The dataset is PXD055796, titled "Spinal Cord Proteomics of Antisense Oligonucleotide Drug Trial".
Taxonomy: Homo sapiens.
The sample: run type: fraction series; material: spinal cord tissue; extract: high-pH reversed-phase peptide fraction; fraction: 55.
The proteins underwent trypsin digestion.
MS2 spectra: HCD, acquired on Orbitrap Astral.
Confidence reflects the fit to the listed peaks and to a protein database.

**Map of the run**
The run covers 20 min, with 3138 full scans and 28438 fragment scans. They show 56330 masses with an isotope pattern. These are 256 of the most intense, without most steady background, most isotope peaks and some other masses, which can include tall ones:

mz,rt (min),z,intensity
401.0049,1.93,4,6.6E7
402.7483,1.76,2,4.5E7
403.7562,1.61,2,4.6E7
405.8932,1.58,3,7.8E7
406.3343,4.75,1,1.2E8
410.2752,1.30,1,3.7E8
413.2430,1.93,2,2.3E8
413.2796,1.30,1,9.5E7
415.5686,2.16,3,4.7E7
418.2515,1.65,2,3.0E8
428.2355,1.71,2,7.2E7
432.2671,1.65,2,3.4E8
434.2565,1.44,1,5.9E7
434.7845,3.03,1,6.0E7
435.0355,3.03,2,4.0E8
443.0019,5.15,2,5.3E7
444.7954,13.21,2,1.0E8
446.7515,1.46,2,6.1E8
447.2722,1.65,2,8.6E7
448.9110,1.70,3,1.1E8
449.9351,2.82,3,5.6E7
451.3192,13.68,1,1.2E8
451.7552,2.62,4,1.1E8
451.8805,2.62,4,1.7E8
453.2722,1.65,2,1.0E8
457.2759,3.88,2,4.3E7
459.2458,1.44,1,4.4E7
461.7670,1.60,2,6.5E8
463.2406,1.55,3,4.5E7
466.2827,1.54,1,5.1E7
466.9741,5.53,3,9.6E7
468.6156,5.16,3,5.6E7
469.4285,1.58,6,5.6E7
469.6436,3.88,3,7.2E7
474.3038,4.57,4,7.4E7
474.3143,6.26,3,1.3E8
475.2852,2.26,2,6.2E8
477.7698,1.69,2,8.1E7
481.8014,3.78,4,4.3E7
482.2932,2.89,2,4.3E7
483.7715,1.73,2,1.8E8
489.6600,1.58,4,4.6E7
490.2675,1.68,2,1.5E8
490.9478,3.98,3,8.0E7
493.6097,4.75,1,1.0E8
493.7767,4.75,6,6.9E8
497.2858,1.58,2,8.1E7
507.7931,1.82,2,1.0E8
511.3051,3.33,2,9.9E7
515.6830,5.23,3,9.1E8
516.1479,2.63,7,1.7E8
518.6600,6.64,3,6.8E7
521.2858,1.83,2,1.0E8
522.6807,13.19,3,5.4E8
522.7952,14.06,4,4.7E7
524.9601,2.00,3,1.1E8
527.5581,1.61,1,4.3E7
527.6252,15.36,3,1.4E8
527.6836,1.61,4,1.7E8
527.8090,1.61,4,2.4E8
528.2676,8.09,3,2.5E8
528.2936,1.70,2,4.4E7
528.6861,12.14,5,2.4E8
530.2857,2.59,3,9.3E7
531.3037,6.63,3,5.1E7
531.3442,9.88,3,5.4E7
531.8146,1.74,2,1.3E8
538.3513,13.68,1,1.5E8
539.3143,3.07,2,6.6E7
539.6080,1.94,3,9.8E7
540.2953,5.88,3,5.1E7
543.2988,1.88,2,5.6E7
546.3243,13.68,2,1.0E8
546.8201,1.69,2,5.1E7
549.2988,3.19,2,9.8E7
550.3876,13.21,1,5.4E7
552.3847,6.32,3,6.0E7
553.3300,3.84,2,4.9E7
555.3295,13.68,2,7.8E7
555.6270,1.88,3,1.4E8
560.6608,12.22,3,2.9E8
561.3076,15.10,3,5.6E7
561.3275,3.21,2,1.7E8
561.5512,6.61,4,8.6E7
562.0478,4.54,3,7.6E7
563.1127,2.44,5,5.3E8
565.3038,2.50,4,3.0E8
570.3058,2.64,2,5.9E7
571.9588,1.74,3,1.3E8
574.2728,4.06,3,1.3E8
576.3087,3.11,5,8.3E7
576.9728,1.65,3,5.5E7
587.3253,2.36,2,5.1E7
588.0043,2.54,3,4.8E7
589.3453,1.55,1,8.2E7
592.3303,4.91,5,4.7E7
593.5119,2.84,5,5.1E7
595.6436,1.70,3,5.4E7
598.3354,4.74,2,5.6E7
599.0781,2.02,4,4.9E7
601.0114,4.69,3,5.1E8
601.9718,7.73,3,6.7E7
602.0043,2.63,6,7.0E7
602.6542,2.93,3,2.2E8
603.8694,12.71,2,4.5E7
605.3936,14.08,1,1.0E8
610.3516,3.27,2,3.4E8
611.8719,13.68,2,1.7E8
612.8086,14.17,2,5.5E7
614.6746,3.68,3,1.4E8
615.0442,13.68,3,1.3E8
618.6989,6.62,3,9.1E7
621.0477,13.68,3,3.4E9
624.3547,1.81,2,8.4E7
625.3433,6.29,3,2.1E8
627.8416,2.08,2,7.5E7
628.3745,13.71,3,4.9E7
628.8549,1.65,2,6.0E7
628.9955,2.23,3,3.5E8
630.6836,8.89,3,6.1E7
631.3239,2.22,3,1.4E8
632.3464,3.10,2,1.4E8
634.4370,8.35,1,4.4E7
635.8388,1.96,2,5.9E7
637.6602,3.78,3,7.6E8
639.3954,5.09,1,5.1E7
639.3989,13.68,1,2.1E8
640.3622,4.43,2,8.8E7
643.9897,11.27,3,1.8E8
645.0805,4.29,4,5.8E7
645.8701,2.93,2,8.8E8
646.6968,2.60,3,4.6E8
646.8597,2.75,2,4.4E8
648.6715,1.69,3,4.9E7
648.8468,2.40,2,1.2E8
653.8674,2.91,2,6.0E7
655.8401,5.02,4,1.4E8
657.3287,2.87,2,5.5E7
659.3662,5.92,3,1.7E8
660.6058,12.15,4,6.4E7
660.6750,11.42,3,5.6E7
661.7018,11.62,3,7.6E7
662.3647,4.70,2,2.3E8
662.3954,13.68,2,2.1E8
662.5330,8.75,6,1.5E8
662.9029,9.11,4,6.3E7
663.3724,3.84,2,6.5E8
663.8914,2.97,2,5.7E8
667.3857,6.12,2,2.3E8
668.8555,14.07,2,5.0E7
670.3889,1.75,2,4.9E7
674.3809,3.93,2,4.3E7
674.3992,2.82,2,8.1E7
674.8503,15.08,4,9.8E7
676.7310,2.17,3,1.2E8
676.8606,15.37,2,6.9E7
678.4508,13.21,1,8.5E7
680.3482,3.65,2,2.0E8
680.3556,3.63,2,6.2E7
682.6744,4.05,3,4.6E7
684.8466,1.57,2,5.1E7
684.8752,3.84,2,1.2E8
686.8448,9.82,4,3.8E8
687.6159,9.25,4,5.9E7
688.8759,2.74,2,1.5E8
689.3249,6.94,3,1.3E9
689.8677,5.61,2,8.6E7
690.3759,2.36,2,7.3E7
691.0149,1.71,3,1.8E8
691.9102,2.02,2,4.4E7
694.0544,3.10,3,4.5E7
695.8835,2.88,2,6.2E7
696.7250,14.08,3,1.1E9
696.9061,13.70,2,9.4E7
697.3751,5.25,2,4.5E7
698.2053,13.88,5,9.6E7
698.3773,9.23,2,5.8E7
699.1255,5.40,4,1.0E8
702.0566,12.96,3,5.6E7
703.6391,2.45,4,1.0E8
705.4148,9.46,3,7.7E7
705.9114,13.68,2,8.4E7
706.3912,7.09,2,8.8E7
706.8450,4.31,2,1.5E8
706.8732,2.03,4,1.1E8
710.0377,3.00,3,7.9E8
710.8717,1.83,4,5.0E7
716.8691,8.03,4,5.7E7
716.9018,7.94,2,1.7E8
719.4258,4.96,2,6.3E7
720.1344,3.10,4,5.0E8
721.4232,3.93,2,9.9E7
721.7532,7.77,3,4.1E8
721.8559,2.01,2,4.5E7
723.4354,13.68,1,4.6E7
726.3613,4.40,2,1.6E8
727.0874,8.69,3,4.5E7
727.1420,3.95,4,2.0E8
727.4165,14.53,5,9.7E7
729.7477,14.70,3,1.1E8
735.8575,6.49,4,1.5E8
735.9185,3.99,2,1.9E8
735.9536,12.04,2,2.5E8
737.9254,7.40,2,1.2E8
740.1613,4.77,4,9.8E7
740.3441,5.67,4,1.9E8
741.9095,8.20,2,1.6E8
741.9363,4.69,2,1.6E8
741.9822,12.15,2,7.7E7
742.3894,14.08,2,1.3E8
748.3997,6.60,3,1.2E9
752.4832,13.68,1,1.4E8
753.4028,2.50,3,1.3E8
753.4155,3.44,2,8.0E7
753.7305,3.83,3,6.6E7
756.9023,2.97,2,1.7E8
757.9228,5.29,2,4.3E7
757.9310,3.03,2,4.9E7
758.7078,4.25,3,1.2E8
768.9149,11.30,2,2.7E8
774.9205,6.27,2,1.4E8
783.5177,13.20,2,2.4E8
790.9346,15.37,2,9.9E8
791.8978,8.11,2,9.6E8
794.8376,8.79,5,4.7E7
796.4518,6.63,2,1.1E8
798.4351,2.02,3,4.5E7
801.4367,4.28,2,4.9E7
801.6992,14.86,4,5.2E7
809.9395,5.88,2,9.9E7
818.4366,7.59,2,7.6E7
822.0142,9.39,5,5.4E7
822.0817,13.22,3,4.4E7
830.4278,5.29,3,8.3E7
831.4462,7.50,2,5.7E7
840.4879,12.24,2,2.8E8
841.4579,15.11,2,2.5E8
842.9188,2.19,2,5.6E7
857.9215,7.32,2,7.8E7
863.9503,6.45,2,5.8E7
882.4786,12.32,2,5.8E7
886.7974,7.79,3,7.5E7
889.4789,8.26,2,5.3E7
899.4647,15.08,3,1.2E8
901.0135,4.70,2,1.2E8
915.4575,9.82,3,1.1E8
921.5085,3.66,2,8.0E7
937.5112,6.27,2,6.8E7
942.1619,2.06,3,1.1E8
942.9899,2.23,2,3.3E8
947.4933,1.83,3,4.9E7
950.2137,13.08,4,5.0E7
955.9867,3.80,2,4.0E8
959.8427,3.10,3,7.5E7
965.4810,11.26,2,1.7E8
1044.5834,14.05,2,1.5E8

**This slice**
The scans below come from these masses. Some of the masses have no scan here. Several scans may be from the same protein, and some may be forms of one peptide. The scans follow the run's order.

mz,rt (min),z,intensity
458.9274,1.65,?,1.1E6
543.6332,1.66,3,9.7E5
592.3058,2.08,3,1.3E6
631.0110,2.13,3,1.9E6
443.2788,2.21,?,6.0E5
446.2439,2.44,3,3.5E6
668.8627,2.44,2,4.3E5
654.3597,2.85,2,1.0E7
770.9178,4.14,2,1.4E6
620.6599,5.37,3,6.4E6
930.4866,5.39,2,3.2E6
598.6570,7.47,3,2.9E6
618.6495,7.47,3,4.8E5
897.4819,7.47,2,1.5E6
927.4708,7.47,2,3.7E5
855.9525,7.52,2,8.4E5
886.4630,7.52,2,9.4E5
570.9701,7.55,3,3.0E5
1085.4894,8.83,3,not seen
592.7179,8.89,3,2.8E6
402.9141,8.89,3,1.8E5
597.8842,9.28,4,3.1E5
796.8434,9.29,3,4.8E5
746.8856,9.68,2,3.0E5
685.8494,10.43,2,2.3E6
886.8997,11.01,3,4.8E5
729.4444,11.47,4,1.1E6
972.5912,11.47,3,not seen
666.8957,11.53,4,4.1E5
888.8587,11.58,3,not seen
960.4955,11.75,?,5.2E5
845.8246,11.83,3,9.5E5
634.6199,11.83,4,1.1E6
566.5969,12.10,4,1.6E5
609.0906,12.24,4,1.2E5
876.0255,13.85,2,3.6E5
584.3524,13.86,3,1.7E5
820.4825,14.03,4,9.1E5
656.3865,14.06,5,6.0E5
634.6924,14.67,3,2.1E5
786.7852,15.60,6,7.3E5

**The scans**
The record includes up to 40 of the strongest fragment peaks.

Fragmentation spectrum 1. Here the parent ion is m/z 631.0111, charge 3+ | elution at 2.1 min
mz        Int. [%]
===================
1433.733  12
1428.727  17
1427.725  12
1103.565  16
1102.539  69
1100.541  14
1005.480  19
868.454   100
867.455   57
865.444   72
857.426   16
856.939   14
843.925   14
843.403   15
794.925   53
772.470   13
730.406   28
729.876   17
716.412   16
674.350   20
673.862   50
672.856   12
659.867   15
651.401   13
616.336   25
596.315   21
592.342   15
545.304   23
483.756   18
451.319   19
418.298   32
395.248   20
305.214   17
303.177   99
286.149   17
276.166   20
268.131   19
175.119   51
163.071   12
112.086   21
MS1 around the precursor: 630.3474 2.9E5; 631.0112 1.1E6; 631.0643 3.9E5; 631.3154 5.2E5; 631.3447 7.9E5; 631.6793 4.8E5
Candidates:
1. (tmtpro)-LSQRPTTEELEQR (prob. 99%)
Source protein: Phosphatase and actin regulator 2 (PHACTR2, O75167)
Assignments:
| m/z | ion |
|---|---|
| 112.086 | imm. R-NH3 |
| 175.119 | y1 |
| 286.149 | y2-NH3 |
| 303.177 | y2 |
| 305.214 | intact tag |
| 395.248 | b4++ |
| 418.298 | b1 |
| 545.304 | y4 |
| 673.862 | b9++ |
| 674.350 | y5 |
| 730.406 | b10++ |
| 772.470 | b4-NH3 |
| 794.925 | b11++ |
| 1005.480 | y8 |
| 1102.539 | y9 |

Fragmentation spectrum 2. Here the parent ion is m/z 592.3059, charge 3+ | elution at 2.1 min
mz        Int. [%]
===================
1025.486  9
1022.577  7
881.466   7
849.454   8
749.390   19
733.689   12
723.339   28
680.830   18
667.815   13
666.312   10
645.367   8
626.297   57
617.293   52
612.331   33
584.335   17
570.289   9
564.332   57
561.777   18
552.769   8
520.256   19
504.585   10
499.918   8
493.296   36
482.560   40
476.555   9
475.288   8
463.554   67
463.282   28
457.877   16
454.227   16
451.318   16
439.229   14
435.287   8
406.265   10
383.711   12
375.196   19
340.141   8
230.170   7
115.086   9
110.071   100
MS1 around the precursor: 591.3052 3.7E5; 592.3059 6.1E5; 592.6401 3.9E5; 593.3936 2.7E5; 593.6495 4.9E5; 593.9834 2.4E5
Candidates:
1. (tmtpro)-SGYHQSASEHGLVV (prob. 55%)
Source protein: S-formylglutathione hydrolase (ESD, P10768), if the peptide is right
Assignments:
| m/z | ion |
|---|---|
| 110.071 | imm. H |
| 375.196 | b4++ |
| 439.229 | b5++ |
| 552.769 | b8-H2O++ |
| 561.777 | b8++ |
| 584.335 | a3 |
| 612.331 | b3 |
| 617.293 | b9-H2O++ |
| 626.297 | b9++ |
| 723.339 | b11++ |
| 749.390 | b4 |

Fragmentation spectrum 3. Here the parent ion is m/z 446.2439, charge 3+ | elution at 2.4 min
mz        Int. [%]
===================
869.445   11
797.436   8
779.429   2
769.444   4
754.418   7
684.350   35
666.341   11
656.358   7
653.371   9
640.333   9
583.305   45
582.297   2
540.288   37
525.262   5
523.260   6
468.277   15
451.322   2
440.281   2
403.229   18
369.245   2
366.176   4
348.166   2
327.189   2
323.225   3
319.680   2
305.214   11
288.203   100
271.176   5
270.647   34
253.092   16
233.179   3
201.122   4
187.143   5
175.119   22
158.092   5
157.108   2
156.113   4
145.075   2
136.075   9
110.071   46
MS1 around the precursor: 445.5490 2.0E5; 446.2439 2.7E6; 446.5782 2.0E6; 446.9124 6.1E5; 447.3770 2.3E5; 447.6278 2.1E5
Candidates:
1. (tmtpro)-YDTIHDIR (prob. 99%)
Source protein: Catenin alpha-3 (CTNNA3, Q9UI47)
Assignments:
| m/z | ion |
|---|---|
| 110.071 | imm. H |
| 136.075 | imm. Y |
| 157.108 | y1-H2O |
| 158.092 | y1-NH3 |
| 175.119 | y1 |
| 253.092 | int. HD |
| 270.647 | y4++ |
| 271.176 | y2-NH3 |
| 288.203 | y2 |
| 305.214 | intact tag |
| 327.189 | y5++ |
| 366.176 | int. IHD |
| 403.229 | y3 |
| 440.281 | a1 |
| 468.277 | b1 |
| 523.260 | y4-NH3 |
| 525.262 | b6++ |
| 540.288 | y4 |
| 583.305 | b2 |
| 653.371 | y5 |
| 656.358 | a3 |
| 666.341 | b3-H2O |
| 684.350 | b3 |
| 754.418 | y6 |
| 769.444 | a4 |
| 779.429 | b4-H2O |
| 797.436 | b4 |
| 869.445 | y7 |

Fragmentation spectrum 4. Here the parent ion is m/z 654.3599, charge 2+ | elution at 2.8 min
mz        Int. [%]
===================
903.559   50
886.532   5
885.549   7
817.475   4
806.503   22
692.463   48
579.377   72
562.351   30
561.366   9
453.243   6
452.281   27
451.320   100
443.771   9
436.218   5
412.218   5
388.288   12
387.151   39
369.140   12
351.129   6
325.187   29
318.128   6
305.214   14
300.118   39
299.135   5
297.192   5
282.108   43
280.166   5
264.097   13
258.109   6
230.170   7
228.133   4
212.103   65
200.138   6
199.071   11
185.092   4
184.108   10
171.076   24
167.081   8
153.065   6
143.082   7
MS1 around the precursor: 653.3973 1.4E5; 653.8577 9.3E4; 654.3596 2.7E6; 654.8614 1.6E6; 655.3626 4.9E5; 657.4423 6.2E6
Candidates:
1. (ac)-SSTSPNLQK(tmtpro) (prob. 99%)
Source protein: Vacuolar protein sorting-associated protein 4B (VPS4B, O75351)
Assignments:
| m/z | ion |
|---|---|
| 167.081 | int. SP-H2O |
| 184.108 | int. PN-CO |
| 185.092 | int. SP |
| 199.071 | b2-H2O |
| 200.138 | int. NL-CO |
| 212.103 | int. PN |
| 228.133 | int. NL |
| 299.135 | int. SPN |
| 300.118 | b3-H2O |
| 305.214 | intact tag |
| 318.128 | b3 |
| 325.187 | int. PNL |
| 387.151 | b4-H2O |
| 412.218 | int. SPNL |
| 443.771 | y5-NH3++ |
| 451.320 | y1 |
| 452.281 | y5++ |
| 453.243 | int. PNLQ |
| 561.366 | y2-H2O |
| 562.351 | y2-NH3 |
| 579.377 | y2 |
| 692.463 | y3 |
| 806.503 | y4 |
| 886.532 | y5-NH3 |
| 903.559 | y5 |

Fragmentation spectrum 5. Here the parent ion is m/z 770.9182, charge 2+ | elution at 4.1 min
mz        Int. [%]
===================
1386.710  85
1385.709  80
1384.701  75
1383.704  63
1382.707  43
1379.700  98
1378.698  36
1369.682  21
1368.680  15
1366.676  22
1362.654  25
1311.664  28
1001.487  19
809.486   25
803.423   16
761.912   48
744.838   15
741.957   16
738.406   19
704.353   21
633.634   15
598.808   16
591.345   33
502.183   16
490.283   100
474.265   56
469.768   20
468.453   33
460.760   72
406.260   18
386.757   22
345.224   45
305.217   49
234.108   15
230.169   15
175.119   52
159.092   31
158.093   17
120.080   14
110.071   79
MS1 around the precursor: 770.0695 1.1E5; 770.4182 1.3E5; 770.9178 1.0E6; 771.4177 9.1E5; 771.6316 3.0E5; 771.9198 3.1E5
Candidates:
1. (tmtpro)-TGQFVTEEVAR (prob. 99%)
Source protein: Saccharopine dehydrogenase-like oxidoreductase (SCCPDH, Q8NBX0)
Assignments:
| m/z | ion |
|---|---|
| 120.080 | imm. F |
| 158.093 | y1-NH3 |
| 175.119 | y1 |
| 345.224 | y3 |
| 406.260 | b1 |
| 474.265 | y4 |
| 591.345 | b3 |
| 704.353 | y6 |
| 738.406 | b4 |
| 761.912 | precursor-H2O++ |
| 803.423 | y7 |

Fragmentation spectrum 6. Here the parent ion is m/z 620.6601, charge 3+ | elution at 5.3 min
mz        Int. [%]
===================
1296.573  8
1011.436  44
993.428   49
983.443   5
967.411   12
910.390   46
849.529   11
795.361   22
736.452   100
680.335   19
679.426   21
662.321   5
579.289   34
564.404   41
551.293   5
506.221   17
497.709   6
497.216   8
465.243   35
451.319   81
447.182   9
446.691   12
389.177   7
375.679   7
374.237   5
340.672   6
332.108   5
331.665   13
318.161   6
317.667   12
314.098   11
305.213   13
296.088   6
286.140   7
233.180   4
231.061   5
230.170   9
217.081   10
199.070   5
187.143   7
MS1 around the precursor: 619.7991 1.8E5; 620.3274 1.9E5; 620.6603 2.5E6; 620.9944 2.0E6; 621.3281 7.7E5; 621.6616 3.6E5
Candidates:
1. (tmtpro)-C(cam)NTDDTIGDLK(tmtpro) (prob. 99%)
Source protein: Ubiquitin-like protein 5 (UBL5, Q9BZL1)
Assignments:
| m/z | ion |
|---|---|
| 199.070 | int. TD-H2O |
| 217.081 | int. TD |
| 231.061 | int. DD |
| 286.140 | int. IGD |
| 305.213 | intact tag |
| 314.098 | int. TDD-H2O |
| 332.108 | int. TDD |
| 451.319 | y1 |
| 465.243 | b1 |
| 551.293 | a2 |
| 564.404 | y2 |
| 579.289 | b2 |
| 662.321 | b3-H2O |
| 679.426 | y3 |
| 680.335 | b3 |
| 736.452 | y4 |
| 795.361 | b4 |
| 849.529 | y5 |
| 910.390 | b5 |
| 983.443 | a6 |
| 993.428 | b6-H2O |
| 1011.436 | b6 |
| 1296.573 | b9 |

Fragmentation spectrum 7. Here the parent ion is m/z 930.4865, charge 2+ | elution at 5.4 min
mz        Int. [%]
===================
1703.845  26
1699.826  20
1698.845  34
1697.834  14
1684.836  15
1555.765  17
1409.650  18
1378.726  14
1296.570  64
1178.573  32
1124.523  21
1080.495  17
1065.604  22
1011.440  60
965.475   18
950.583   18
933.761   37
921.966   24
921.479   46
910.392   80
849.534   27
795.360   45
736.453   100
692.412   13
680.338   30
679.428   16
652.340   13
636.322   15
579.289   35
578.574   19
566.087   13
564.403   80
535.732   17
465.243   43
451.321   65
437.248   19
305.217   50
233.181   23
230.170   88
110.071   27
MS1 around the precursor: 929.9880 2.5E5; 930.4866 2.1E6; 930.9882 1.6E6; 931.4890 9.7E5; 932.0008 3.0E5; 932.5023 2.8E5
Same neutral mass as scan 6, at another charge and at about the same time. The peaks in common include that scan's b5, b6, b9, y1, y2, y3, y4 and y5.
Candidates:
1. (tmtpro)-C(cam)NTDDTIGDLK(tmtpro) (prob. 99%)
Source protein: Ubiquitin-like protein 5 (UBL5, Q9BZL1)
Assignments:
| m/z | ion |
|---|---|
| 305.217 | intact tag |
| 437.248 | a1 |
| 451.321 | y1 |
| 465.243 | b1 |
| 564.403 | y2 |
| 579.289 | b2 |
| 652.340 | a3 |
| 679.428 | y3 |
| 680.338 | b3 |
| 736.453 | y4 |
| 795.360 | b4 |
| 849.534 | y5 |
| 910.392 | b5 |
| 921.479 | precursor-H2O++ |
| 921.966 | precursor-NH3++ |
| 950.583 | y6 |
| 1011.440 | b6 |
| 1065.604 | y7 |
| 1124.523 | b7 |
| 1296.570 | b9 |
| 1409.650 | b10 |

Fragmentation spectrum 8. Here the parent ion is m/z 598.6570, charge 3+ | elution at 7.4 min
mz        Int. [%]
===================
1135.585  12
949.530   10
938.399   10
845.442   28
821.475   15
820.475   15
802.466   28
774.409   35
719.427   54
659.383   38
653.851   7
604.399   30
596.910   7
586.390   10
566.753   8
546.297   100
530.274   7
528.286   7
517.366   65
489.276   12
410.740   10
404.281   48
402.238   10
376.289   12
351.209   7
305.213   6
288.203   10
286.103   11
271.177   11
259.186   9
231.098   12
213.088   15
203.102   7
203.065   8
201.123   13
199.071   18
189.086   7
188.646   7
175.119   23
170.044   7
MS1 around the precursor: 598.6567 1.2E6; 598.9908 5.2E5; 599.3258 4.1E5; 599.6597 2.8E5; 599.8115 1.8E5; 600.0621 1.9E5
Candidates:
1. (tmtpro)-VISDTEADIGSNLR (prob. 99%)
Source protein: Contactin-2 (CNTN2, Q02246)
Assignments:
| m/z | ion |
|---|---|
| 175.119 | y1 |
| 201.123 | int. IS |
| 203.065 | int. SD |
| 203.102 | int. TE-CO |
| 213.088 | int. TE-H2O |
| 231.098 | int. TE |
| 271.177 | y2-NH3 |
| 288.203 | y2 |
| 305.213 | intact tag |
| 376.289 | a1 |
| 404.281 | b1 |
| 489.276 | y4 |
| 517.366 | b2 |
| 528.286 | y5-H2O |
| 546.297 | y5 |
| 586.390 | b3-H2O |
| 604.399 | b3 |
| 659.383 | y6 |
| 719.427 | b4 |
| 774.409 | y7 |
| 802.466 | b5-H2O |
| 820.475 | b5 |
| 821.475 | b5 iso1 |
| 845.442 | y8 |
| 949.530 | b6 |
| 1135.585 | b8 |

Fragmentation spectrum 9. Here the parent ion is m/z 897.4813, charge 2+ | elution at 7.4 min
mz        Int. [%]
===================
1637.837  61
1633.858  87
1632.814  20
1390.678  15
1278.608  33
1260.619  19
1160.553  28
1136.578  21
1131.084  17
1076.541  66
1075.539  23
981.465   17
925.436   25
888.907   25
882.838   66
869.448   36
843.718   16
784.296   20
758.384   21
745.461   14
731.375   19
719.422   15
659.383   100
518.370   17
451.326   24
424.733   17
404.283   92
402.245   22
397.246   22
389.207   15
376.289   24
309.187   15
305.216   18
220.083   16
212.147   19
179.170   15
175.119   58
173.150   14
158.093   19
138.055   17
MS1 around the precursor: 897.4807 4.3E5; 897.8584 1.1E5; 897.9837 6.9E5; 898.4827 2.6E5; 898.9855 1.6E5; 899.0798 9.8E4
Same neutral mass as scan 8, at another charge and at about the same time. Recurring here: scan 8's b1, b4, y1 and y6.
Candidates:
1. (tmtpro)-VISDTEADIGSNLR (prob. 90%)
Source protein: Contactin-2 (CNTN2, Q02246)
Assignments:
| m/z | ion |
|---|---|
| 158.093 | y1-NH3 |
| 175.119 | y1 |
| 305.216 | intact tag |
| 376.289 | a1 |
| 402.245 | y3 |
| 404.283 | b1 |
| 659.383 | y6 |
| 719.422 | b4 |
| 1075.539 | y10 |
| 1390.678 | y13 |

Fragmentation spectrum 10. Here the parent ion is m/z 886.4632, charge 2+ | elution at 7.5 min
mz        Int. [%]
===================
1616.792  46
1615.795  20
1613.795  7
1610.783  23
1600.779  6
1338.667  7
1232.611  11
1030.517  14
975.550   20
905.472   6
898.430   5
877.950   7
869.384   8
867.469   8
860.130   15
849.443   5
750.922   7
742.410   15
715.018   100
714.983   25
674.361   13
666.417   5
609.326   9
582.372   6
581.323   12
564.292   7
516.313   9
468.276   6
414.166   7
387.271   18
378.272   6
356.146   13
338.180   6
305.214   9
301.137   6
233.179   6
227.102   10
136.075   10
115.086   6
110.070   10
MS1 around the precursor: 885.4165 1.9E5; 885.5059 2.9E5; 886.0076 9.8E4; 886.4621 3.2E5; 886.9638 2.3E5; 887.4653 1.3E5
Candidates:
1. (tmtpro)-EFTANYPEEIVR (prob. 99%)
Source protein: ABC-type organic anion transporter ABCA8 (ABCA8, O94911)
Assignments:
| m/z | ion |
|---|---|
| 136.075 | imm. Y |
| 305.214 | intact tag |
| 356.146 | int. PEE |
| 387.271 | y3 |
| 516.313 | y4 |
| 581.323 | b2 |
| 742.410 | y6 |
| 849.443 | b5-H2O |
| 877.950 | precursor-NH3++ |
| 905.472 | y7 |
| 1030.517 | b6 |
| 1338.667 | y11 |

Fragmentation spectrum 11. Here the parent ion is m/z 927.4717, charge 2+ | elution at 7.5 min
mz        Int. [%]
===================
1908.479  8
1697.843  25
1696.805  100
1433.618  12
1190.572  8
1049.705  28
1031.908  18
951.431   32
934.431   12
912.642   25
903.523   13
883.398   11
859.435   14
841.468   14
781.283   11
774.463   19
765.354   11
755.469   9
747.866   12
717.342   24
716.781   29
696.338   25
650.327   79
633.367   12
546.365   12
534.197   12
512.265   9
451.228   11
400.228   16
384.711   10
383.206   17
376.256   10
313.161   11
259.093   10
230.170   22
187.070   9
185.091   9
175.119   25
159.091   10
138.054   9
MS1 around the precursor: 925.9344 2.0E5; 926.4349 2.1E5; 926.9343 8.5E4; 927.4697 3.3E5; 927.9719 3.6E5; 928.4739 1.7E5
Candidates:
1. (tmtpro)-AAVEVEWDYSPQR (prob. 99%)
Source protein: Ceruloplasmin (CP, P00450)
Assignments:
| m/z | ion |
|---|---|
| 159.091 | imm. W |
| 175.119 | y1 |
| 376.256 | b1 |
| 383.206 | y3-NH3 |
| 400.228 | y3 |
| 546.365 | b3 |
| 650.327 | y5 |
| 765.354 | y6 |
| 774.463 | b5 |
| 903.523 | b6 |
| 951.431 | y7 |

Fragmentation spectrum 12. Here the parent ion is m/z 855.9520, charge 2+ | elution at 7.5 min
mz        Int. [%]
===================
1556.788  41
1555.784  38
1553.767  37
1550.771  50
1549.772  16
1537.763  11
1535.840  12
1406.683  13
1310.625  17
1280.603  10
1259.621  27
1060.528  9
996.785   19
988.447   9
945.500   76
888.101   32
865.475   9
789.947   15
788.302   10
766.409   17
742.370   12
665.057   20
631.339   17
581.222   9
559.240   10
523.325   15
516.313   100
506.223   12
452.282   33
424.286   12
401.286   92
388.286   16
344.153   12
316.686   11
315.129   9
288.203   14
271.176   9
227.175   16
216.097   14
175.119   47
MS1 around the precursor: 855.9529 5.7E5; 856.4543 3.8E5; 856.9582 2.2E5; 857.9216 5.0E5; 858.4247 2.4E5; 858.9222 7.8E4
Candidates:
1. (tmtpro)-FAQDVSQDDLIR (prob. 99%)
Source protein: Vacuolar-sorting protein SNF8 (SNF8, Q96H20)
Assignments:
| m/z | ion |
|---|---|
| 175.119 | y1 |
| 216.097 | int. SQ |
| 227.175 | int. LI |
| 271.176 | y2-NH3 |
| 288.203 | y2 |
| 315.129 | int. AQD |
| 401.286 | y3 |
| 424.286 | a1 |
| 452.282 | b1 |
| 516.313 | y4 |
| 523.325 | b2 |
| 631.339 | y5 |
| 742.370 | y6-NH3 |
| 766.409 | b4 |
| 865.475 | b5 |
| 945.500 | y8 |
| 1060.528 | y9 |
| 1259.621 | y11 |
| 1310.625 | b9 |
| 1406.683 | b10-NH3 |

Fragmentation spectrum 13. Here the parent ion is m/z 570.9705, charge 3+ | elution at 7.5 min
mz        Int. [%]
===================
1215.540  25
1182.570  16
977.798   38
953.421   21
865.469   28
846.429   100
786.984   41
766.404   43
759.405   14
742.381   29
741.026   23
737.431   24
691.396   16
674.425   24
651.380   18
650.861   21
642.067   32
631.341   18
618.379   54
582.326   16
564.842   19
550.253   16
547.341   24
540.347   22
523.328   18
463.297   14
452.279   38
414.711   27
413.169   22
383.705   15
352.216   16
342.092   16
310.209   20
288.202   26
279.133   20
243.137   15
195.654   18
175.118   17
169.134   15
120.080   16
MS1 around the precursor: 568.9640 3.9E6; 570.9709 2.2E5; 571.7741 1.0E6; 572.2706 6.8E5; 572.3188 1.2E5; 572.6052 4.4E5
The same neutral mass as scan 12, in a different charge state and at about the same time. Recurring here: that scan's b1, b2, b4, b5, y1, y2 and y5.
Candidates:
1. (tmtpro)-FAQDVSQDDLIR (prob. 99%)
Source protein: Vacuolar-sorting protein SNF8 (SNF8, Q96H20)
Assignments:
| m/z | ion |
|---|---|
| 120.080 | imm. F |
| 175.118 | y1 |
| 288.202 | y2 |
| 414.711 | y7-H2O++ |
| 452.279 | b1 |
| 523.328 | b2 |
| 631.341 | y5 |
| 651.380 | b3 |
| 742.381 | y6-NH3 |
| 759.405 | y6 |
| 766.404 | b4 |
| 846.429 | y7 |
| 865.469 | b5 |

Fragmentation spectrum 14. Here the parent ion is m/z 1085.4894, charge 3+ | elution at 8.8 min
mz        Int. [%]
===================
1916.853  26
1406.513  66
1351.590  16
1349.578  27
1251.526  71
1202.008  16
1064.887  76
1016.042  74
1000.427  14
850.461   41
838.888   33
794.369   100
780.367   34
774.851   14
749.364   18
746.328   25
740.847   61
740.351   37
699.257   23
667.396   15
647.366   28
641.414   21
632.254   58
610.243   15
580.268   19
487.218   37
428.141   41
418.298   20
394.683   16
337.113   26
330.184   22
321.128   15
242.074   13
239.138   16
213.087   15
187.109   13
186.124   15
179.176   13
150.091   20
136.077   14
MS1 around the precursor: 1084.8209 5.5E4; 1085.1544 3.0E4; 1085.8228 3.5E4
Candidates:
1. (tmtpro)-INDTTNDNM(ox)SYSVEVSYMEIYC(cam)ER selected as M+1 (prob. 55%)
Source protein: Kinesin-like protein KIF1A (KIF1A, Q12756), if the peptide is right
Assignments:
| m/z | ion |
|---|---|
| 136.077 | imm. Y |
| 418.298 | b1 |
| 647.366 | b3 |
| 740.351 | y5 |
| 1000.427 | y7 |
| 1349.578 | y10 |

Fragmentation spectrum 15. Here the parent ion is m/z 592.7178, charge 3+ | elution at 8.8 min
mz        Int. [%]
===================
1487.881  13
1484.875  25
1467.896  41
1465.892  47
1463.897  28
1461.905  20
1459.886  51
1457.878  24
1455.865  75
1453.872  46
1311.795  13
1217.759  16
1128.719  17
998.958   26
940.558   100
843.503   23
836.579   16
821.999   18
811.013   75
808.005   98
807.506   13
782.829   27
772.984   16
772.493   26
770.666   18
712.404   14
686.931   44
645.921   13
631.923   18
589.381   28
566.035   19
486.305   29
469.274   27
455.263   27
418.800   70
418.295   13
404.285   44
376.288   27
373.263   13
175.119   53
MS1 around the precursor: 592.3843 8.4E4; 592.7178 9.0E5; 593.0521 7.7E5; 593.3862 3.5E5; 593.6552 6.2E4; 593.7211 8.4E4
Candidates:
1. (tmtpro)-VK(tmtpro)PPFIPTIR (prob. 99%)
Source protein: Serine/threonine-protein kinase N2 (PKN2, Q16513)
Assignments:
| m/z | ion |
|---|---|
| 175.119 | y1 |
| 376.288 | a1 |
| 404.285 | b1 |
| 418.800 | b2++ |
| 455.263 | int. PPFI |
| 469.274 | y4-NH3 |
| 486.305 | y4 |
| 589.381 | b5++ |
| 645.921 | b6++ |
| 686.931 | y9++ |
| 836.579 | b2 |
| 843.503 | y7 |
| 940.558 | y8 |

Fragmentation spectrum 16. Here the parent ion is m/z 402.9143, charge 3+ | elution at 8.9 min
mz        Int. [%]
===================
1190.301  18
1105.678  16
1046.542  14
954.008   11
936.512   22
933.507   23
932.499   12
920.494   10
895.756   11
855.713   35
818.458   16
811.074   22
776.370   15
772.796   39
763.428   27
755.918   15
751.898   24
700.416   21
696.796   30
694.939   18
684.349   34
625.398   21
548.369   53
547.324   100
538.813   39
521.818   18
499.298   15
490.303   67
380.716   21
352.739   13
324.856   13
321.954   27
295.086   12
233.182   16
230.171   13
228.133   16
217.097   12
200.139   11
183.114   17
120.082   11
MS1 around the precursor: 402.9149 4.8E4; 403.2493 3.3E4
Candidates: unidentified

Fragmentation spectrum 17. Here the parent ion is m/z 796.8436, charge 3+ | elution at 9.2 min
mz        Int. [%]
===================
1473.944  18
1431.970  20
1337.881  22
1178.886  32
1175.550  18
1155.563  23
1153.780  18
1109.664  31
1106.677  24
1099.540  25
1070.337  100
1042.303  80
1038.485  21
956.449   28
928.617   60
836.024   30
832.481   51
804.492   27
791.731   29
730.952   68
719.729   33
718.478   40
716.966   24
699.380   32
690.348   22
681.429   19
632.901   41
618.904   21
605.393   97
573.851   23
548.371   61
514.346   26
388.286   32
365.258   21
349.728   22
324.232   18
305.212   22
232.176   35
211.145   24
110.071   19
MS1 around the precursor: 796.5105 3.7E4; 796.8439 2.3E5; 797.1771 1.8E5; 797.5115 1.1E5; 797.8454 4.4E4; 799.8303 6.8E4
Candidates:
1. (tmtpro)-NVSNLK(tmtpro)PVPLIGPK(tmtpro) (prob. 99%)
Source protein: Saccharopine dehydrogenase-like oxidoreductase (SCCPDH, Q8NBX0)
Assignments:
| m/z | ion |
|---|---|
| 305.212 | intact tag |
| 514.346 | y7++ |
| 548.371 | y2 |
| 605.393 | y3 |
| 632.901 | b6++ |
| 681.429 | b7++ |
| 718.478 | y4 |
| 730.952 | b8++ |
| 804.492 | a5 |
| 832.481 | b5 |
| 836.024 | b10++ |
| 928.617 | y6 |

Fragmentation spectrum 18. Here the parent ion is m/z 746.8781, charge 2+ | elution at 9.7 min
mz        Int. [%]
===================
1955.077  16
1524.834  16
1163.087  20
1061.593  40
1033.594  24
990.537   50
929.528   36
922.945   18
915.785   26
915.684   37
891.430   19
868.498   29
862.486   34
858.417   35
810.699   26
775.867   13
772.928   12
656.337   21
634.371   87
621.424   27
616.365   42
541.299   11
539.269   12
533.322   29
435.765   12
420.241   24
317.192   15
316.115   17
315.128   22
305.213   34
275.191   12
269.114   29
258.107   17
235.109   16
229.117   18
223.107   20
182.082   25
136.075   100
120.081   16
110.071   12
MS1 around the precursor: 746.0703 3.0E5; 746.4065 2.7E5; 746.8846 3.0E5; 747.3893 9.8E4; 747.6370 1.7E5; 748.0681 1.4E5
Candidates:
1. (tmtpro)-DLTLDQAYSY (prob. 99%)
Source protein: Tryptophan--tRNA ligase, cytoplasmic (WARS1, P23381)
Assignments:
| m/z | ion |
|---|---|
| 136.075 | imm. Y |
| 182.082 | y1 |
| 229.117 | int. LD |
| 235.109 | int. AY |
| 269.114 | y2 |
| 305.213 | intact tag |
| 315.128 | int. DQA |
| 420.241 | b1 |
| 533.322 | b2 |
| 616.365 | b3-H2O |
| 634.371 | b3 |
| 862.486 | b5 |
| 990.537 | b6 |
| 1061.593 | b7 |

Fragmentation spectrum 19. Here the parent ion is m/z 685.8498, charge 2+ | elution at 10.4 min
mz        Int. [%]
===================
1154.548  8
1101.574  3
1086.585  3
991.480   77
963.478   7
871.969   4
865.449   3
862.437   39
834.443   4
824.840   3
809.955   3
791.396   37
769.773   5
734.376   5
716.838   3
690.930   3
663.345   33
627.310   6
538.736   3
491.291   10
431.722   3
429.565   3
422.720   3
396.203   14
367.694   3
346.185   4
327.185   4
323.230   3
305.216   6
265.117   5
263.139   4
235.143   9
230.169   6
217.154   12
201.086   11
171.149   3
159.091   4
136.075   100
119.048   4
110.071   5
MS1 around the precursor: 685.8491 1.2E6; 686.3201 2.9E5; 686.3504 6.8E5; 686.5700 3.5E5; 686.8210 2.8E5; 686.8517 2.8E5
Candidates:
1. (tmtpro)-WGDAGAEYVV (prob. 99%)
Source protein: Glyceraldehyde-3-phosphate dehydrogenase (GAPDH, P04406)
Assignments:
| m/z | ion |
|---|---|
| 136.075 | imm. Y |
| 159.091 | imm. W |
| 201.086 | int. AE |
| 217.154 | y2 |
| 235.143 | int. YV-CO |
| 263.139 | int. YV |
| 305.216 | intact tag |
| 491.291 | b1 |
| 663.345 | b3 |
| 734.376 | b4 |
| 791.396 | b5 |
| 834.443 | a6 |
| 862.437 | b6 |
| 963.478 | a7 |
| 991.480 | b7 |
| 1154.548 | b8 |

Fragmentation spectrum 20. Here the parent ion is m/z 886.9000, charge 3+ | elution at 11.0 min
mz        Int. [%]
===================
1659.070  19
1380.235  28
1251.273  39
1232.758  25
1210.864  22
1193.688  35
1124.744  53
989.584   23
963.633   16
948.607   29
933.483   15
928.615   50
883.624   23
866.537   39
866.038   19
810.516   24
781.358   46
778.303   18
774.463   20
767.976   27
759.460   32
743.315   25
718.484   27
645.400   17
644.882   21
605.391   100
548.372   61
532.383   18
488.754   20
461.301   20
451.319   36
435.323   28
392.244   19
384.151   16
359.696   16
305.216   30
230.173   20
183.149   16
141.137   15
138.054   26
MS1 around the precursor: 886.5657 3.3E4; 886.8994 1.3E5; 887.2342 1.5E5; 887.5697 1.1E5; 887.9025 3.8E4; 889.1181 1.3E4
Relative to scan 17, the neutral mass is about 270.17 Da heavier. Recurring here: scan 17's y2, y3, y4 and y6. Shifted by that mass, divided by the ion's charge: that scan's b6++ to 767.976 (b8++ here), b8++ to 866.038 (b10++ here).
Candidates:
1. (tmtpro)-LRNVSN(deam)LK(tmtpro)PVPLIGPK(tmtpro) (prob. 60%)
2. (tmtpro)-LRN(deam)VSNLK(tmtpro)PVPLIGPK(tmtpro) (prob. 25%)
Source protein: Saccharopine dehydrogenase-like oxidoreductase (SCCPDH, Q8NBX0)
Assignments (top candidate):
| m/z | ion |
|---|---|
| 305.216 | intact tag |
| 451.319 | y1 |
| 548.372 | y2 |
| 605.391 | y3 |
| 718.484 | y4 |
| 759.460 | b8-NH3++ |
| 767.976 | b8++ |
| 866.038 | b10++ |
| 866.537 | b10++ iso1 |
| 928.615 | y6 |
| 989.584 | b6 |
| 1124.744 | y8 |

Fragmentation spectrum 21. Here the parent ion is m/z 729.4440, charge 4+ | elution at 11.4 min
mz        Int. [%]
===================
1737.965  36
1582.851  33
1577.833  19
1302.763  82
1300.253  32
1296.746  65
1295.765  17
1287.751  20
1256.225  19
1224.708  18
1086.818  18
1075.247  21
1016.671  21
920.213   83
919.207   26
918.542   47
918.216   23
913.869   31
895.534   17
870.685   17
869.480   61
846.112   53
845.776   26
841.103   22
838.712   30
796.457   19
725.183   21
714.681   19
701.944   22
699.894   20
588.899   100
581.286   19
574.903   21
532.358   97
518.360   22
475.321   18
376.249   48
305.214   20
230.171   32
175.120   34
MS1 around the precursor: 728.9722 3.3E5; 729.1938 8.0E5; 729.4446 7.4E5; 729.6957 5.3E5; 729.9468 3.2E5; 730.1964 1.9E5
Candidates:
1. (tmtpro)-AVGK(tmtpro)VIPELNGK(tmtpro)LTGMAFR selected as M+1 (prob. 90%)
Source protein: Glyceraldehyde-3-phosphate dehydrogenase (GAPDH, P04406)
Assignments:
| m/z | ion |
|---|---|
| 175.120 | y1 |
| 305.214 | intact tag |
| 376.249 | b1 |
| 475.321 | b2 |
| 532.358 | b5++ |
| 581.286 | y5 |
| 588.899 | b6++ |
| 699.894 | y10++ |
| 701.944 | b8++ |
| 869.480 | y13++ |
| 913.869 | b18+++ |
| 1737.965 | y13 |

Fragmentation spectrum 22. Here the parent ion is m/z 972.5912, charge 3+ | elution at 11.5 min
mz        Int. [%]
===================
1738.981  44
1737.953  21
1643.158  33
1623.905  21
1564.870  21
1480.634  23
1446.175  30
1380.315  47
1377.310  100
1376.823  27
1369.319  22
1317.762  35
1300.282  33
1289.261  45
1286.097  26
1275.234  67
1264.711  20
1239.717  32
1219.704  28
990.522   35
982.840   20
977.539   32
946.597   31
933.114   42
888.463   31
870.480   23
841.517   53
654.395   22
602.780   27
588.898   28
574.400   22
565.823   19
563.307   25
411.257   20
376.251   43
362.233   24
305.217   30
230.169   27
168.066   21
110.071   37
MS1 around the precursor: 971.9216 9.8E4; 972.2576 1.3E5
Candidates:
1. (tmtpro)-AVGK(tmtpro)VIPELNGK(tmtpro)LTGMAFR selected as M+2 (prob. 60%)
Source protein: Glyceraldehyde-3-phosphate dehydrogenase (GAPDH, P04406), if the peptide is right
Assignments:
| m/z | ion |
|---|---|
| 305.217 | intact tag |
| 376.251 | b1 |
| 588.898 | b6++ |
| 1623.905 | y12-NH3 |
| 1737.953 | y13 |

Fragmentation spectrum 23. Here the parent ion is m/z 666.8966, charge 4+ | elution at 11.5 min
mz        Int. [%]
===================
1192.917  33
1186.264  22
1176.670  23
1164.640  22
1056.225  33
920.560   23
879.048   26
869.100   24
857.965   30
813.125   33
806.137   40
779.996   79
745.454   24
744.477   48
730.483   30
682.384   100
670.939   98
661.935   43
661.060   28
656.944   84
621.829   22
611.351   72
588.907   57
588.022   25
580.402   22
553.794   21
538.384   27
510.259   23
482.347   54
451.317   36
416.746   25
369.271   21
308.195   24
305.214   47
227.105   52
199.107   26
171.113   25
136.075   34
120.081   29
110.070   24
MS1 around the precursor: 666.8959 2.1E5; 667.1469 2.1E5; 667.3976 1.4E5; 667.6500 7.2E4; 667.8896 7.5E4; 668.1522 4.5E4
Candidates:
1. (tmtpro)-K(tmtpro)IILTYFAPTPEAC(cam)K(tmtpro) (prob. 99%)
Source protein: FERM domain-containing protein 5 (FRMD5, Q7Z6J6)
Assignments:
| m/z | ion |
|---|---|
| 120.081 | imm. F |
| 136.075 | imm. Y |
| 171.113 | int. PT-CO |
| 199.107 | int. PT |
| 305.214 | intact tag |
| 451.317 | y1 |
| 482.347 | b3++ |
| 553.794 | y7++ |
| 580.402 | b5-H2O++ |
| 611.351 | y2 |
| 661.935 | b6-H2O++ |
| 670.939 | b6++ |
| 682.384 | y3 |
| 744.477 | b7++ |
| 779.996 | b8++ |
| 879.048 | b10++ |

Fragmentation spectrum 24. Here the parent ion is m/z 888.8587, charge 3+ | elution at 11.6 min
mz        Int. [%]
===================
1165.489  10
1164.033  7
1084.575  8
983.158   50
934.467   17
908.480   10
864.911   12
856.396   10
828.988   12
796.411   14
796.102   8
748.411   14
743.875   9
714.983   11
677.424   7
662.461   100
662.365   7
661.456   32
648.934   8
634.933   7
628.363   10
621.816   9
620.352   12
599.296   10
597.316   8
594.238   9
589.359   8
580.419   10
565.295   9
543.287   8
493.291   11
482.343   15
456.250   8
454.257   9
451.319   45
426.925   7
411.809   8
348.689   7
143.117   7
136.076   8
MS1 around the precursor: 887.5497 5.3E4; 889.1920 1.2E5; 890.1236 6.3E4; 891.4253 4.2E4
Candidates:
1. (tmtpro)-K(tmtpro)IILTYFAPTPEAC(cam)K(tmtpro) (prob. 60%)
Source protein: FERM domain-containing protein 5 (FRMD5, Q7Z6J6), if the peptide is right
Assignments:
| m/z | ion |
|---|---|
| 136.076 | imm. Y |
| 451.319 | y1 |
| 482.343 | b3++ |
| 908.480 | y5 |

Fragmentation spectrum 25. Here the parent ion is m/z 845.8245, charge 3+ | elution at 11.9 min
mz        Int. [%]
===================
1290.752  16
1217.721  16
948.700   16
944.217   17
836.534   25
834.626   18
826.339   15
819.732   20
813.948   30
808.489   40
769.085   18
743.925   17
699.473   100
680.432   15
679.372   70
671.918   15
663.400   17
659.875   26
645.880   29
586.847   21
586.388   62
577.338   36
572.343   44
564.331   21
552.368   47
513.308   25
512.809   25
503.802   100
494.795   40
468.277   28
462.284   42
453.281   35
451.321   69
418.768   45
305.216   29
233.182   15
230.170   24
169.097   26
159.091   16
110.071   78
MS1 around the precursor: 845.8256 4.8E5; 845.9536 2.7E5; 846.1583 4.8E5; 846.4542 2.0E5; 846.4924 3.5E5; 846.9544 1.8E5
Candidates:
1. (tmtpro)-PALLHSTFFPALQGAQTK(tmtpro) (prob. 99%)
Source protein: Tryptophan--tRNA ligase, cytoplasmic (WARS1, P23381)
Assignments:
| m/z | ion |
|---|---|
| 110.071 | imm. H |
| 169.097 | int. PA |
| 305.216 | intact tag |
| 418.768 | b5++ |
| 451.321 | y1 |
| 453.281 | b6-H2O++ |
| 462.284 | b6++ |
| 503.802 | b7-H2O++ |
| 512.809 | b7++ |
| 513.308 | b7++ iso1 |
| 552.368 | y2 |
| 577.338 | b8-H2O++ |
| 586.388 | b3 |
| 659.875 | b9++ |
| 663.400 | y3-NH3 |
| 680.432 | y3 |
| 699.473 | b4 |
| 743.925 | b11++ |
| 808.489 | y5 |
| 836.534 | b5 |
| 1217.721 | y9 |

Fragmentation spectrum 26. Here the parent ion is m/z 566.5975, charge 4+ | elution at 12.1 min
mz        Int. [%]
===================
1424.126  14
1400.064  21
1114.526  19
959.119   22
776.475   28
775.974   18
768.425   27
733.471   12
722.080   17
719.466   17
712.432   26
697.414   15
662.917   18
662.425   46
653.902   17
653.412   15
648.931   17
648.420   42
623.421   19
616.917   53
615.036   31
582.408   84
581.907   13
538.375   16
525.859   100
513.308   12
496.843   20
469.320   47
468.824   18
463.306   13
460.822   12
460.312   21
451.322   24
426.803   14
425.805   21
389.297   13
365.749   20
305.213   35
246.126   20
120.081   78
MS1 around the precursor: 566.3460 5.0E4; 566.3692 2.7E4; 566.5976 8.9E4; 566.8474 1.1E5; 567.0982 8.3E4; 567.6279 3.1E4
Candidates:
1. (tmtpro)-K(tmtpro)LSLLC(cam)IDFNK(tmtpro) (prob. 99%)
Source protein: Thimet oligopeptidase (THOP1, P52888)
Assignments:
| m/z | ion |
|---|---|
| 120.081 | imm. F |
| 305.213 | intact tag |
| 425.805 | b2++ |
| 451.322 | y1 |
| 460.312 | b3-H2O++ |
| 469.320 | b3++ |
| 525.859 | b4++ |
| 582.408 | b5++ |
| 653.412 | b6-H2O++ |
| 653.902 | b6-NH3++ |
| 662.425 | b6++ |
| 712.432 | y3 |
| 776.475 | b8++ |

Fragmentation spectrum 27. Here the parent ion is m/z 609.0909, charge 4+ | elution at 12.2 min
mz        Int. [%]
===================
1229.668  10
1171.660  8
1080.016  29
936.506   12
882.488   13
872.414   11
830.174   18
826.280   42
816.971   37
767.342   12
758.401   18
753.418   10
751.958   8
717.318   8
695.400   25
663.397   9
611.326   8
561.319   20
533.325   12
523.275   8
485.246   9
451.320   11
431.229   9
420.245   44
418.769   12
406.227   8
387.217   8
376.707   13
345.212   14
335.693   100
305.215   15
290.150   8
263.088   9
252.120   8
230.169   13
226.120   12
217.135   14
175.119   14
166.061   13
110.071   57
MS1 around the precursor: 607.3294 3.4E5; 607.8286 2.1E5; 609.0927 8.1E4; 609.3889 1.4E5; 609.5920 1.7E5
Candidates:
1. (tmtpro)-DIHMMLGFK(tmtpro)PGLYFR (prob. 99%)
Source protein: Sodium-dependent proline transporter (SLC6A7, Q99884)
Assignments:
| m/z | ion |
|---|---|
| 110.071 | imm. H |
| 175.119 | y1 |
| 263.088 | int. MM |
| 305.215 | intact tag |
| 335.693 | b3++ |
| 376.707 | y6++ |
| 420.245 | b1 |
| 431.229 | int. PGLY |
| 485.246 | y3 |
| 523.275 | b6++ |
| 533.325 | b2 |
| 561.319 | b9+++ |
| 816.971 | y11++ |
| 882.488 | y12++ |

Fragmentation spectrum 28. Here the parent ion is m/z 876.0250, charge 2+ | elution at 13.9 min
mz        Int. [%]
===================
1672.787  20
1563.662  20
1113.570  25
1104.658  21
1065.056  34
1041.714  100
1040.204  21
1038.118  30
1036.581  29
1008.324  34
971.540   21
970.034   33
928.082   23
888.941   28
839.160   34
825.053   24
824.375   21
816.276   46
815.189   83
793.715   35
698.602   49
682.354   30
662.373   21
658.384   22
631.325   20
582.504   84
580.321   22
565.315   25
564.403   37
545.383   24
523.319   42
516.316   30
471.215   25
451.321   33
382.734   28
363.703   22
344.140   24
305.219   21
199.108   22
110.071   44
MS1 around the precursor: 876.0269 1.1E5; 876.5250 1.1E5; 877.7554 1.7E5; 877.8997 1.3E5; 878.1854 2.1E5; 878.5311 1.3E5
Candidates:
1. (tmtpro)-AFYLGSMLIK(tmtpro) (prob. 90%)
Source protein: Ankyrin repeat and sterile alpha motif domain-containing protein 1B (ANKS1B, Q7Z6G8)
Assignments:
| m/z | ion |
|---|---|
| 451.321 | y1 |
| 523.319 | b2 |
| 564.403 | y2 |
| 658.384 | a3 |

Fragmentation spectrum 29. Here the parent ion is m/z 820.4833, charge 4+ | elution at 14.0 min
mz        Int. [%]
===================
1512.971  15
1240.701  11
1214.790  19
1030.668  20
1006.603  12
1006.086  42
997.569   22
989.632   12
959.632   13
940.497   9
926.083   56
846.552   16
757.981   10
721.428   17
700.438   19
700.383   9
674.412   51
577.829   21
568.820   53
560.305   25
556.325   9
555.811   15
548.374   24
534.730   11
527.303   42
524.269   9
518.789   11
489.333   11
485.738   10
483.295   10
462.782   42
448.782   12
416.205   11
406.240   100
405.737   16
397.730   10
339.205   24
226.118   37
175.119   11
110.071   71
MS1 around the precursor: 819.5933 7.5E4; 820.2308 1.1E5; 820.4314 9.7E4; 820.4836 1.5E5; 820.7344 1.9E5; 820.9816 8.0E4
Candidates:
1. (tmtpro)-IAANHLETLC(cam)PQIINAALALAARPK(tmtpro) selected as M+1 (prob. 99%)
Source protein: Catenin alpha-3 (CTNNA3, Q9UI47)
Assignments:
| m/z | ion |
|---|---|
| 110.071 | imm. H |
| 226.118 | int. PQ |
| 339.205 | int. PQI |
| 397.730 | b5-NH3++ |
| 406.240 | b5++ |
| 462.782 | b6++ |
| 489.333 | b2 |
| 518.789 | b7-NH3++ |
| 527.303 | b7++ |
| 548.374 | y2 |
| 568.820 | b8-H2O++ |
| 577.829 | b8++ |
| 674.412 | b4 |
| 700.438 | y11++ |
| 846.552 | y5 |
| 926.083 | y15++ |
| 959.632 | y6 |
| 997.569 | y16-NH3++ |
| 1006.086 | y16++ |
| 1030.668 | y7 |
| 1214.790 | y9 |
| 1512.971 | y12 |

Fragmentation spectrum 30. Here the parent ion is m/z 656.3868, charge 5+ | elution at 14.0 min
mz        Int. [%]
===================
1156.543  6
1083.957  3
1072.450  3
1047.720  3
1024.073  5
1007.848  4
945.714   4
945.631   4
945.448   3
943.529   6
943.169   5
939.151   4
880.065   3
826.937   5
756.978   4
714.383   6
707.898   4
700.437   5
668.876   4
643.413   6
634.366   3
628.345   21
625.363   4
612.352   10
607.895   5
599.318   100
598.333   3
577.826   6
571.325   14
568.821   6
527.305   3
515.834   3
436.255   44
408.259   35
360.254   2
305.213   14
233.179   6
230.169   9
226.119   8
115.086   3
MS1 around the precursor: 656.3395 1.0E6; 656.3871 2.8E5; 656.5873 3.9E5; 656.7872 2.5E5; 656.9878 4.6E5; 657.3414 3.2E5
Candidates:
1. (tmtpro)-IAANHLETLC(cam)PQIINAALALAARPK(tmtpro) (prob. 90%)
Source protein: Catenin alpha-3 (CTNNA3, Q9UI47)
Assignments:
| m/z | ion |
|---|---|
| 305.213 | intact tag |
| 515.834 | y7++ |
| 527.305 | b7++ |
| 568.821 | b8-H2O++ |
| 577.826 | b8++ |
| 607.895 | y9++ |
| 625.363 | b9-H2O++ |
| 634.366 | b9++ |
| 643.413 | y10++ |
| 700.437 | y11++ |
| 714.383 | b10++ |
| 756.978 | y12++ |
| 826.937 | b12++ |

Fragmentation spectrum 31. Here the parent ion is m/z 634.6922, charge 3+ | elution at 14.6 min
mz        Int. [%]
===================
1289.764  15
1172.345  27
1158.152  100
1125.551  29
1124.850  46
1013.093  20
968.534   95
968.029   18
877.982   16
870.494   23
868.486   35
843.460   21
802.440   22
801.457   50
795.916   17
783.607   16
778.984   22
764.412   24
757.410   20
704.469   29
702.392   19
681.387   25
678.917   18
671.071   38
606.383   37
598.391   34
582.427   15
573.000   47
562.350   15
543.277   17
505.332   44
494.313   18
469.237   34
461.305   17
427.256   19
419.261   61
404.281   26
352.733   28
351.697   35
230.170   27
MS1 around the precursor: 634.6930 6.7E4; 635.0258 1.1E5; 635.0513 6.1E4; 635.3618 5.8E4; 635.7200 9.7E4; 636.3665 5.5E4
Candidates:
1. (tmtpro)-NPWVQIMMFK(tmtpro) (prob. 90%)
Source protein: Small ribosomal subunit protein mS25 (MRPS25, P82663)
Assignments:
| m/z | ion |
|---|---|
| 419.261 | b1 |
| 598.391 | y2 |
| 702.392 | b3 |
| 801.457 | b4 |
| 843.460 | y4-NH3 |

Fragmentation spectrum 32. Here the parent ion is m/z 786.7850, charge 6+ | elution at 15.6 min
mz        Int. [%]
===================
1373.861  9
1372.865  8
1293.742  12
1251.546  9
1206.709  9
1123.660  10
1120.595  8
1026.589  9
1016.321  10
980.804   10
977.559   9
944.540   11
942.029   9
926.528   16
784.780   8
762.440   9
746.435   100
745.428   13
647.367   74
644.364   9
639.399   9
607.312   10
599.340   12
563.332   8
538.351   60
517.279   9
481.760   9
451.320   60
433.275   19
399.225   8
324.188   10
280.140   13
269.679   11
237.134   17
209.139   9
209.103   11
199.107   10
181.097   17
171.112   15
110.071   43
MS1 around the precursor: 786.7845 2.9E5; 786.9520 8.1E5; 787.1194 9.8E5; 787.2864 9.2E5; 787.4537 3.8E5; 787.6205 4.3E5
Candidates:
1. (tmtpro)-QVDVPTLTGAFGILAAHVPTLQVLRPGLVVVHAEDGTTSK(tmtpro) (prob. 60%)
Source protein: ATP synthase F(1) complex subunit delta, mitochondrial (ATP5F1D, P30049), if the peptide is right
Assignments:
| m/z | ion |
|---|---|
| 110.071 | imm. H |
| 171.112 | int. GI |
| 181.097 | int. PT-H2O |
| 199.107 | int. PT |
| 209.103 | int. AH |
| 209.139 | int. HV-CO |
| 237.134 | int. HV |
| 269.679 | y2++ |
| 280.140 | int. AAH |
| 433.275 | b1 |
| 451.320 | y1 |
| 538.351 | y2 |
| 639.399 | y3 |
| 647.367 | b3 |
| 746.435 | b4 |
| 926.528 | b6-H2O |
| 944.540 | b6 |

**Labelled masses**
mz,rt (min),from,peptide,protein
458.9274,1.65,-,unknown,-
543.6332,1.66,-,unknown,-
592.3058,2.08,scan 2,(tmtpro)-SGYHQSASEHGLVV (uncertain),"ESD, if the peptide is right"
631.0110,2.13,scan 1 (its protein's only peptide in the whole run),(tmtpro)-LSQRPTTEELEQR,PHACTR2 (rests on one peptide)
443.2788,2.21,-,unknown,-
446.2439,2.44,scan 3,(tmtpro)-YDTIHDIR,CTNNA3
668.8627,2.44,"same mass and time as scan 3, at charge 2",(tmtpro)-YDTIHDIR,CTNNA3
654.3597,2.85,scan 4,(ac)-SSTSPNLQK(tmtpro),VPS4B
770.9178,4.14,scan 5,(tmtpro)-TGQFVTEEVAR,SCCPDH
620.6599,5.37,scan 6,(tmtpro)-C(cam)NTDDTIGDLK(tmtpro),UBL5
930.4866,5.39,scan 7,(tmtpro)-C(cam)NTDDTIGDLK(tmtpro),UBL5
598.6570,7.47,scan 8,(tmtpro)-VISDTEADIGSNLR,CNTN2
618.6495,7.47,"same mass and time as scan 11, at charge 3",(tmtpro)-AAVEVEWDYSPQR,CP
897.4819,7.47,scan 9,(tmtpro)-VISDTEADIGSNLR,CNTN2
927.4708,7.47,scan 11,(tmtpro)-AAVEVEWDYSPQR,CP
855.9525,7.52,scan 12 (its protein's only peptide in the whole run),(tmtpro)-FAQDVSQDDLIR,SNF8 (rests on one peptide)
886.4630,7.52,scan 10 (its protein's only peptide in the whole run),(tmtpro)-EFTANYPEEIVR,ABCA8 (rests on one peptide)
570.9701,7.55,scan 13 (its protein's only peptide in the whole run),(tmtpro)-FAQDVSQDDLIR,SNF8 (rests on one peptide)
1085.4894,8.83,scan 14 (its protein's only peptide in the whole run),(tmtpro)-INDTTNDNM(ox)SYSVEVSYMEIYC(cam)ER selected as M+1 (uncertain),"KIF1A, if the peptide is right (rests on one peptide)"
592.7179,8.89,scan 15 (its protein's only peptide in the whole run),(tmtpro)-VK(tmtpro)PPFIPTIR,PKN2 (rests on one peptide)
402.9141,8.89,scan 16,unknown,-
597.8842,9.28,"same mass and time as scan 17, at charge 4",(tmtpro)-NVSNLK(tmtpro)PVPLIGPK(tmtpro),SCCPDH
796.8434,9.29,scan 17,(tmtpro)-NVSNLK(tmtpro)PVPLIGPK(tmtpro),SCCPDH
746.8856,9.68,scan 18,(tmtpro)-DLTLDQAYSY,WARS1
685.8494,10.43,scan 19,(tmtpro)-WGDAGAEYVV,GAPDH
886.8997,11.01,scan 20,(tmtpro)-LRNVSN(deam)LK(tmtpro)PVPLIGPK(tmtpro) (site uncertain),SCCPDH
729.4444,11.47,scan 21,(tmtpro)-AVGK(tmtpro)VIPELNGK(tmtpro)LTGMAFR selected as M+1,GAPDH
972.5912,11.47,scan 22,(tmtpro)-AVGK(tmtpro)VIPELNGK(tmtpro)LTGMAFR selected as M+2 (uncertain),"GAPDH, if the peptide is right"
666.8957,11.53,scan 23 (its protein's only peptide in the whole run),(tmtpro)-K(tmtpro)IILTYFAPTPEAC(cam)K(tmtpro),FRMD5 (rests on one peptide)
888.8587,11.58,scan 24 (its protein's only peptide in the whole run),(tmtpro)-K(tmtpro)IILTYFAPTPEAC(cam)K(tmtpro) (uncertain),"FRMD5, if the peptide is right (rests on one peptide)"
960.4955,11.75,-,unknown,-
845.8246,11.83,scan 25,(tmtpro)-PALLHSTFFPALQGAQTK(tmtpro),WARS1
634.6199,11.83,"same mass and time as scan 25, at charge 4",(tmtpro)-PALLHSTFFPALQGAQTK(tmtpro),WARS1
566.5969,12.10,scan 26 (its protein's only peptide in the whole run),(tmtpro)-K(tmtpro)LSLLC(cam)IDFNK(tmtpro),THOP1 (rests on one peptide)
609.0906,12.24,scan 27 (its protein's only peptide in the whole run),(tmtpro)-DIHMMLGFK(tmtpro)PGLYFR,SLC6A7 (rests on one peptide)
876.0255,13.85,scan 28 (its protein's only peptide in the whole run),(tmtpro)-AFYLGSMLIK(tmtpro),ANKS1B (rests on one peptide)
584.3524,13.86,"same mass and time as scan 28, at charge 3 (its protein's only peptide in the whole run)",(tmtpro)-AFYLGSMLIK(tmtpro),ANKS1B (rests on one peptide)
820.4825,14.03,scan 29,(tmtpro)-IAANHLETLC(cam)PQIINAALALAARPK(tmtpro) selected as M+1,CTNNA3
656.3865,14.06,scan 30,(tmtpro)-IAANHLETLC(cam)PQIINAALALAARPK(tmtpro),CTNNA3
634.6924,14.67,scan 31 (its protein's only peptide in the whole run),(tmtpro)-NPWVQIMMFK(tmtpro),MRPS25 (rests on one peptide)
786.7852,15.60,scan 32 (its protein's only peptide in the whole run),(tmtpro)-QVDVPTLTGAFGILAAHVPTLQVLRPGLVVVHAEDGTTSK(tmtpro) (uncertain),"ATP5F1D, if the peptide is right (rests on one peptide)"

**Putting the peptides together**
- Scans 3, 29 and 30: 2 peptides of Catenin alpha-3 (CTNNA3, Q9UI47). These scans cover residues 447-471 and 614-621 of its 895 residues.
- Scans 5, 17 and 20: 3 peptides of Saccharopine dehydrogenase-like oxidoreductase (SCCPDH, Q8NBX0). These scans cover residues 19-29 and 213-228 of its 429 residues.
- Scans 18 and 25: 2 peptides of Tryptophan--tRNA ligase, cytoplasmic (WARS1, P23381). These scans cover residues 205-214 and 332-349 of its 471 residues.
- Scans 19 and 21: 2 peptides of Glyceraldehyde-3-phosphate dehydrogenase (GAPDH, P04406). These scans cover residues 87-96 and 216-234 of its 335 residues. Scan 22 may belong here too.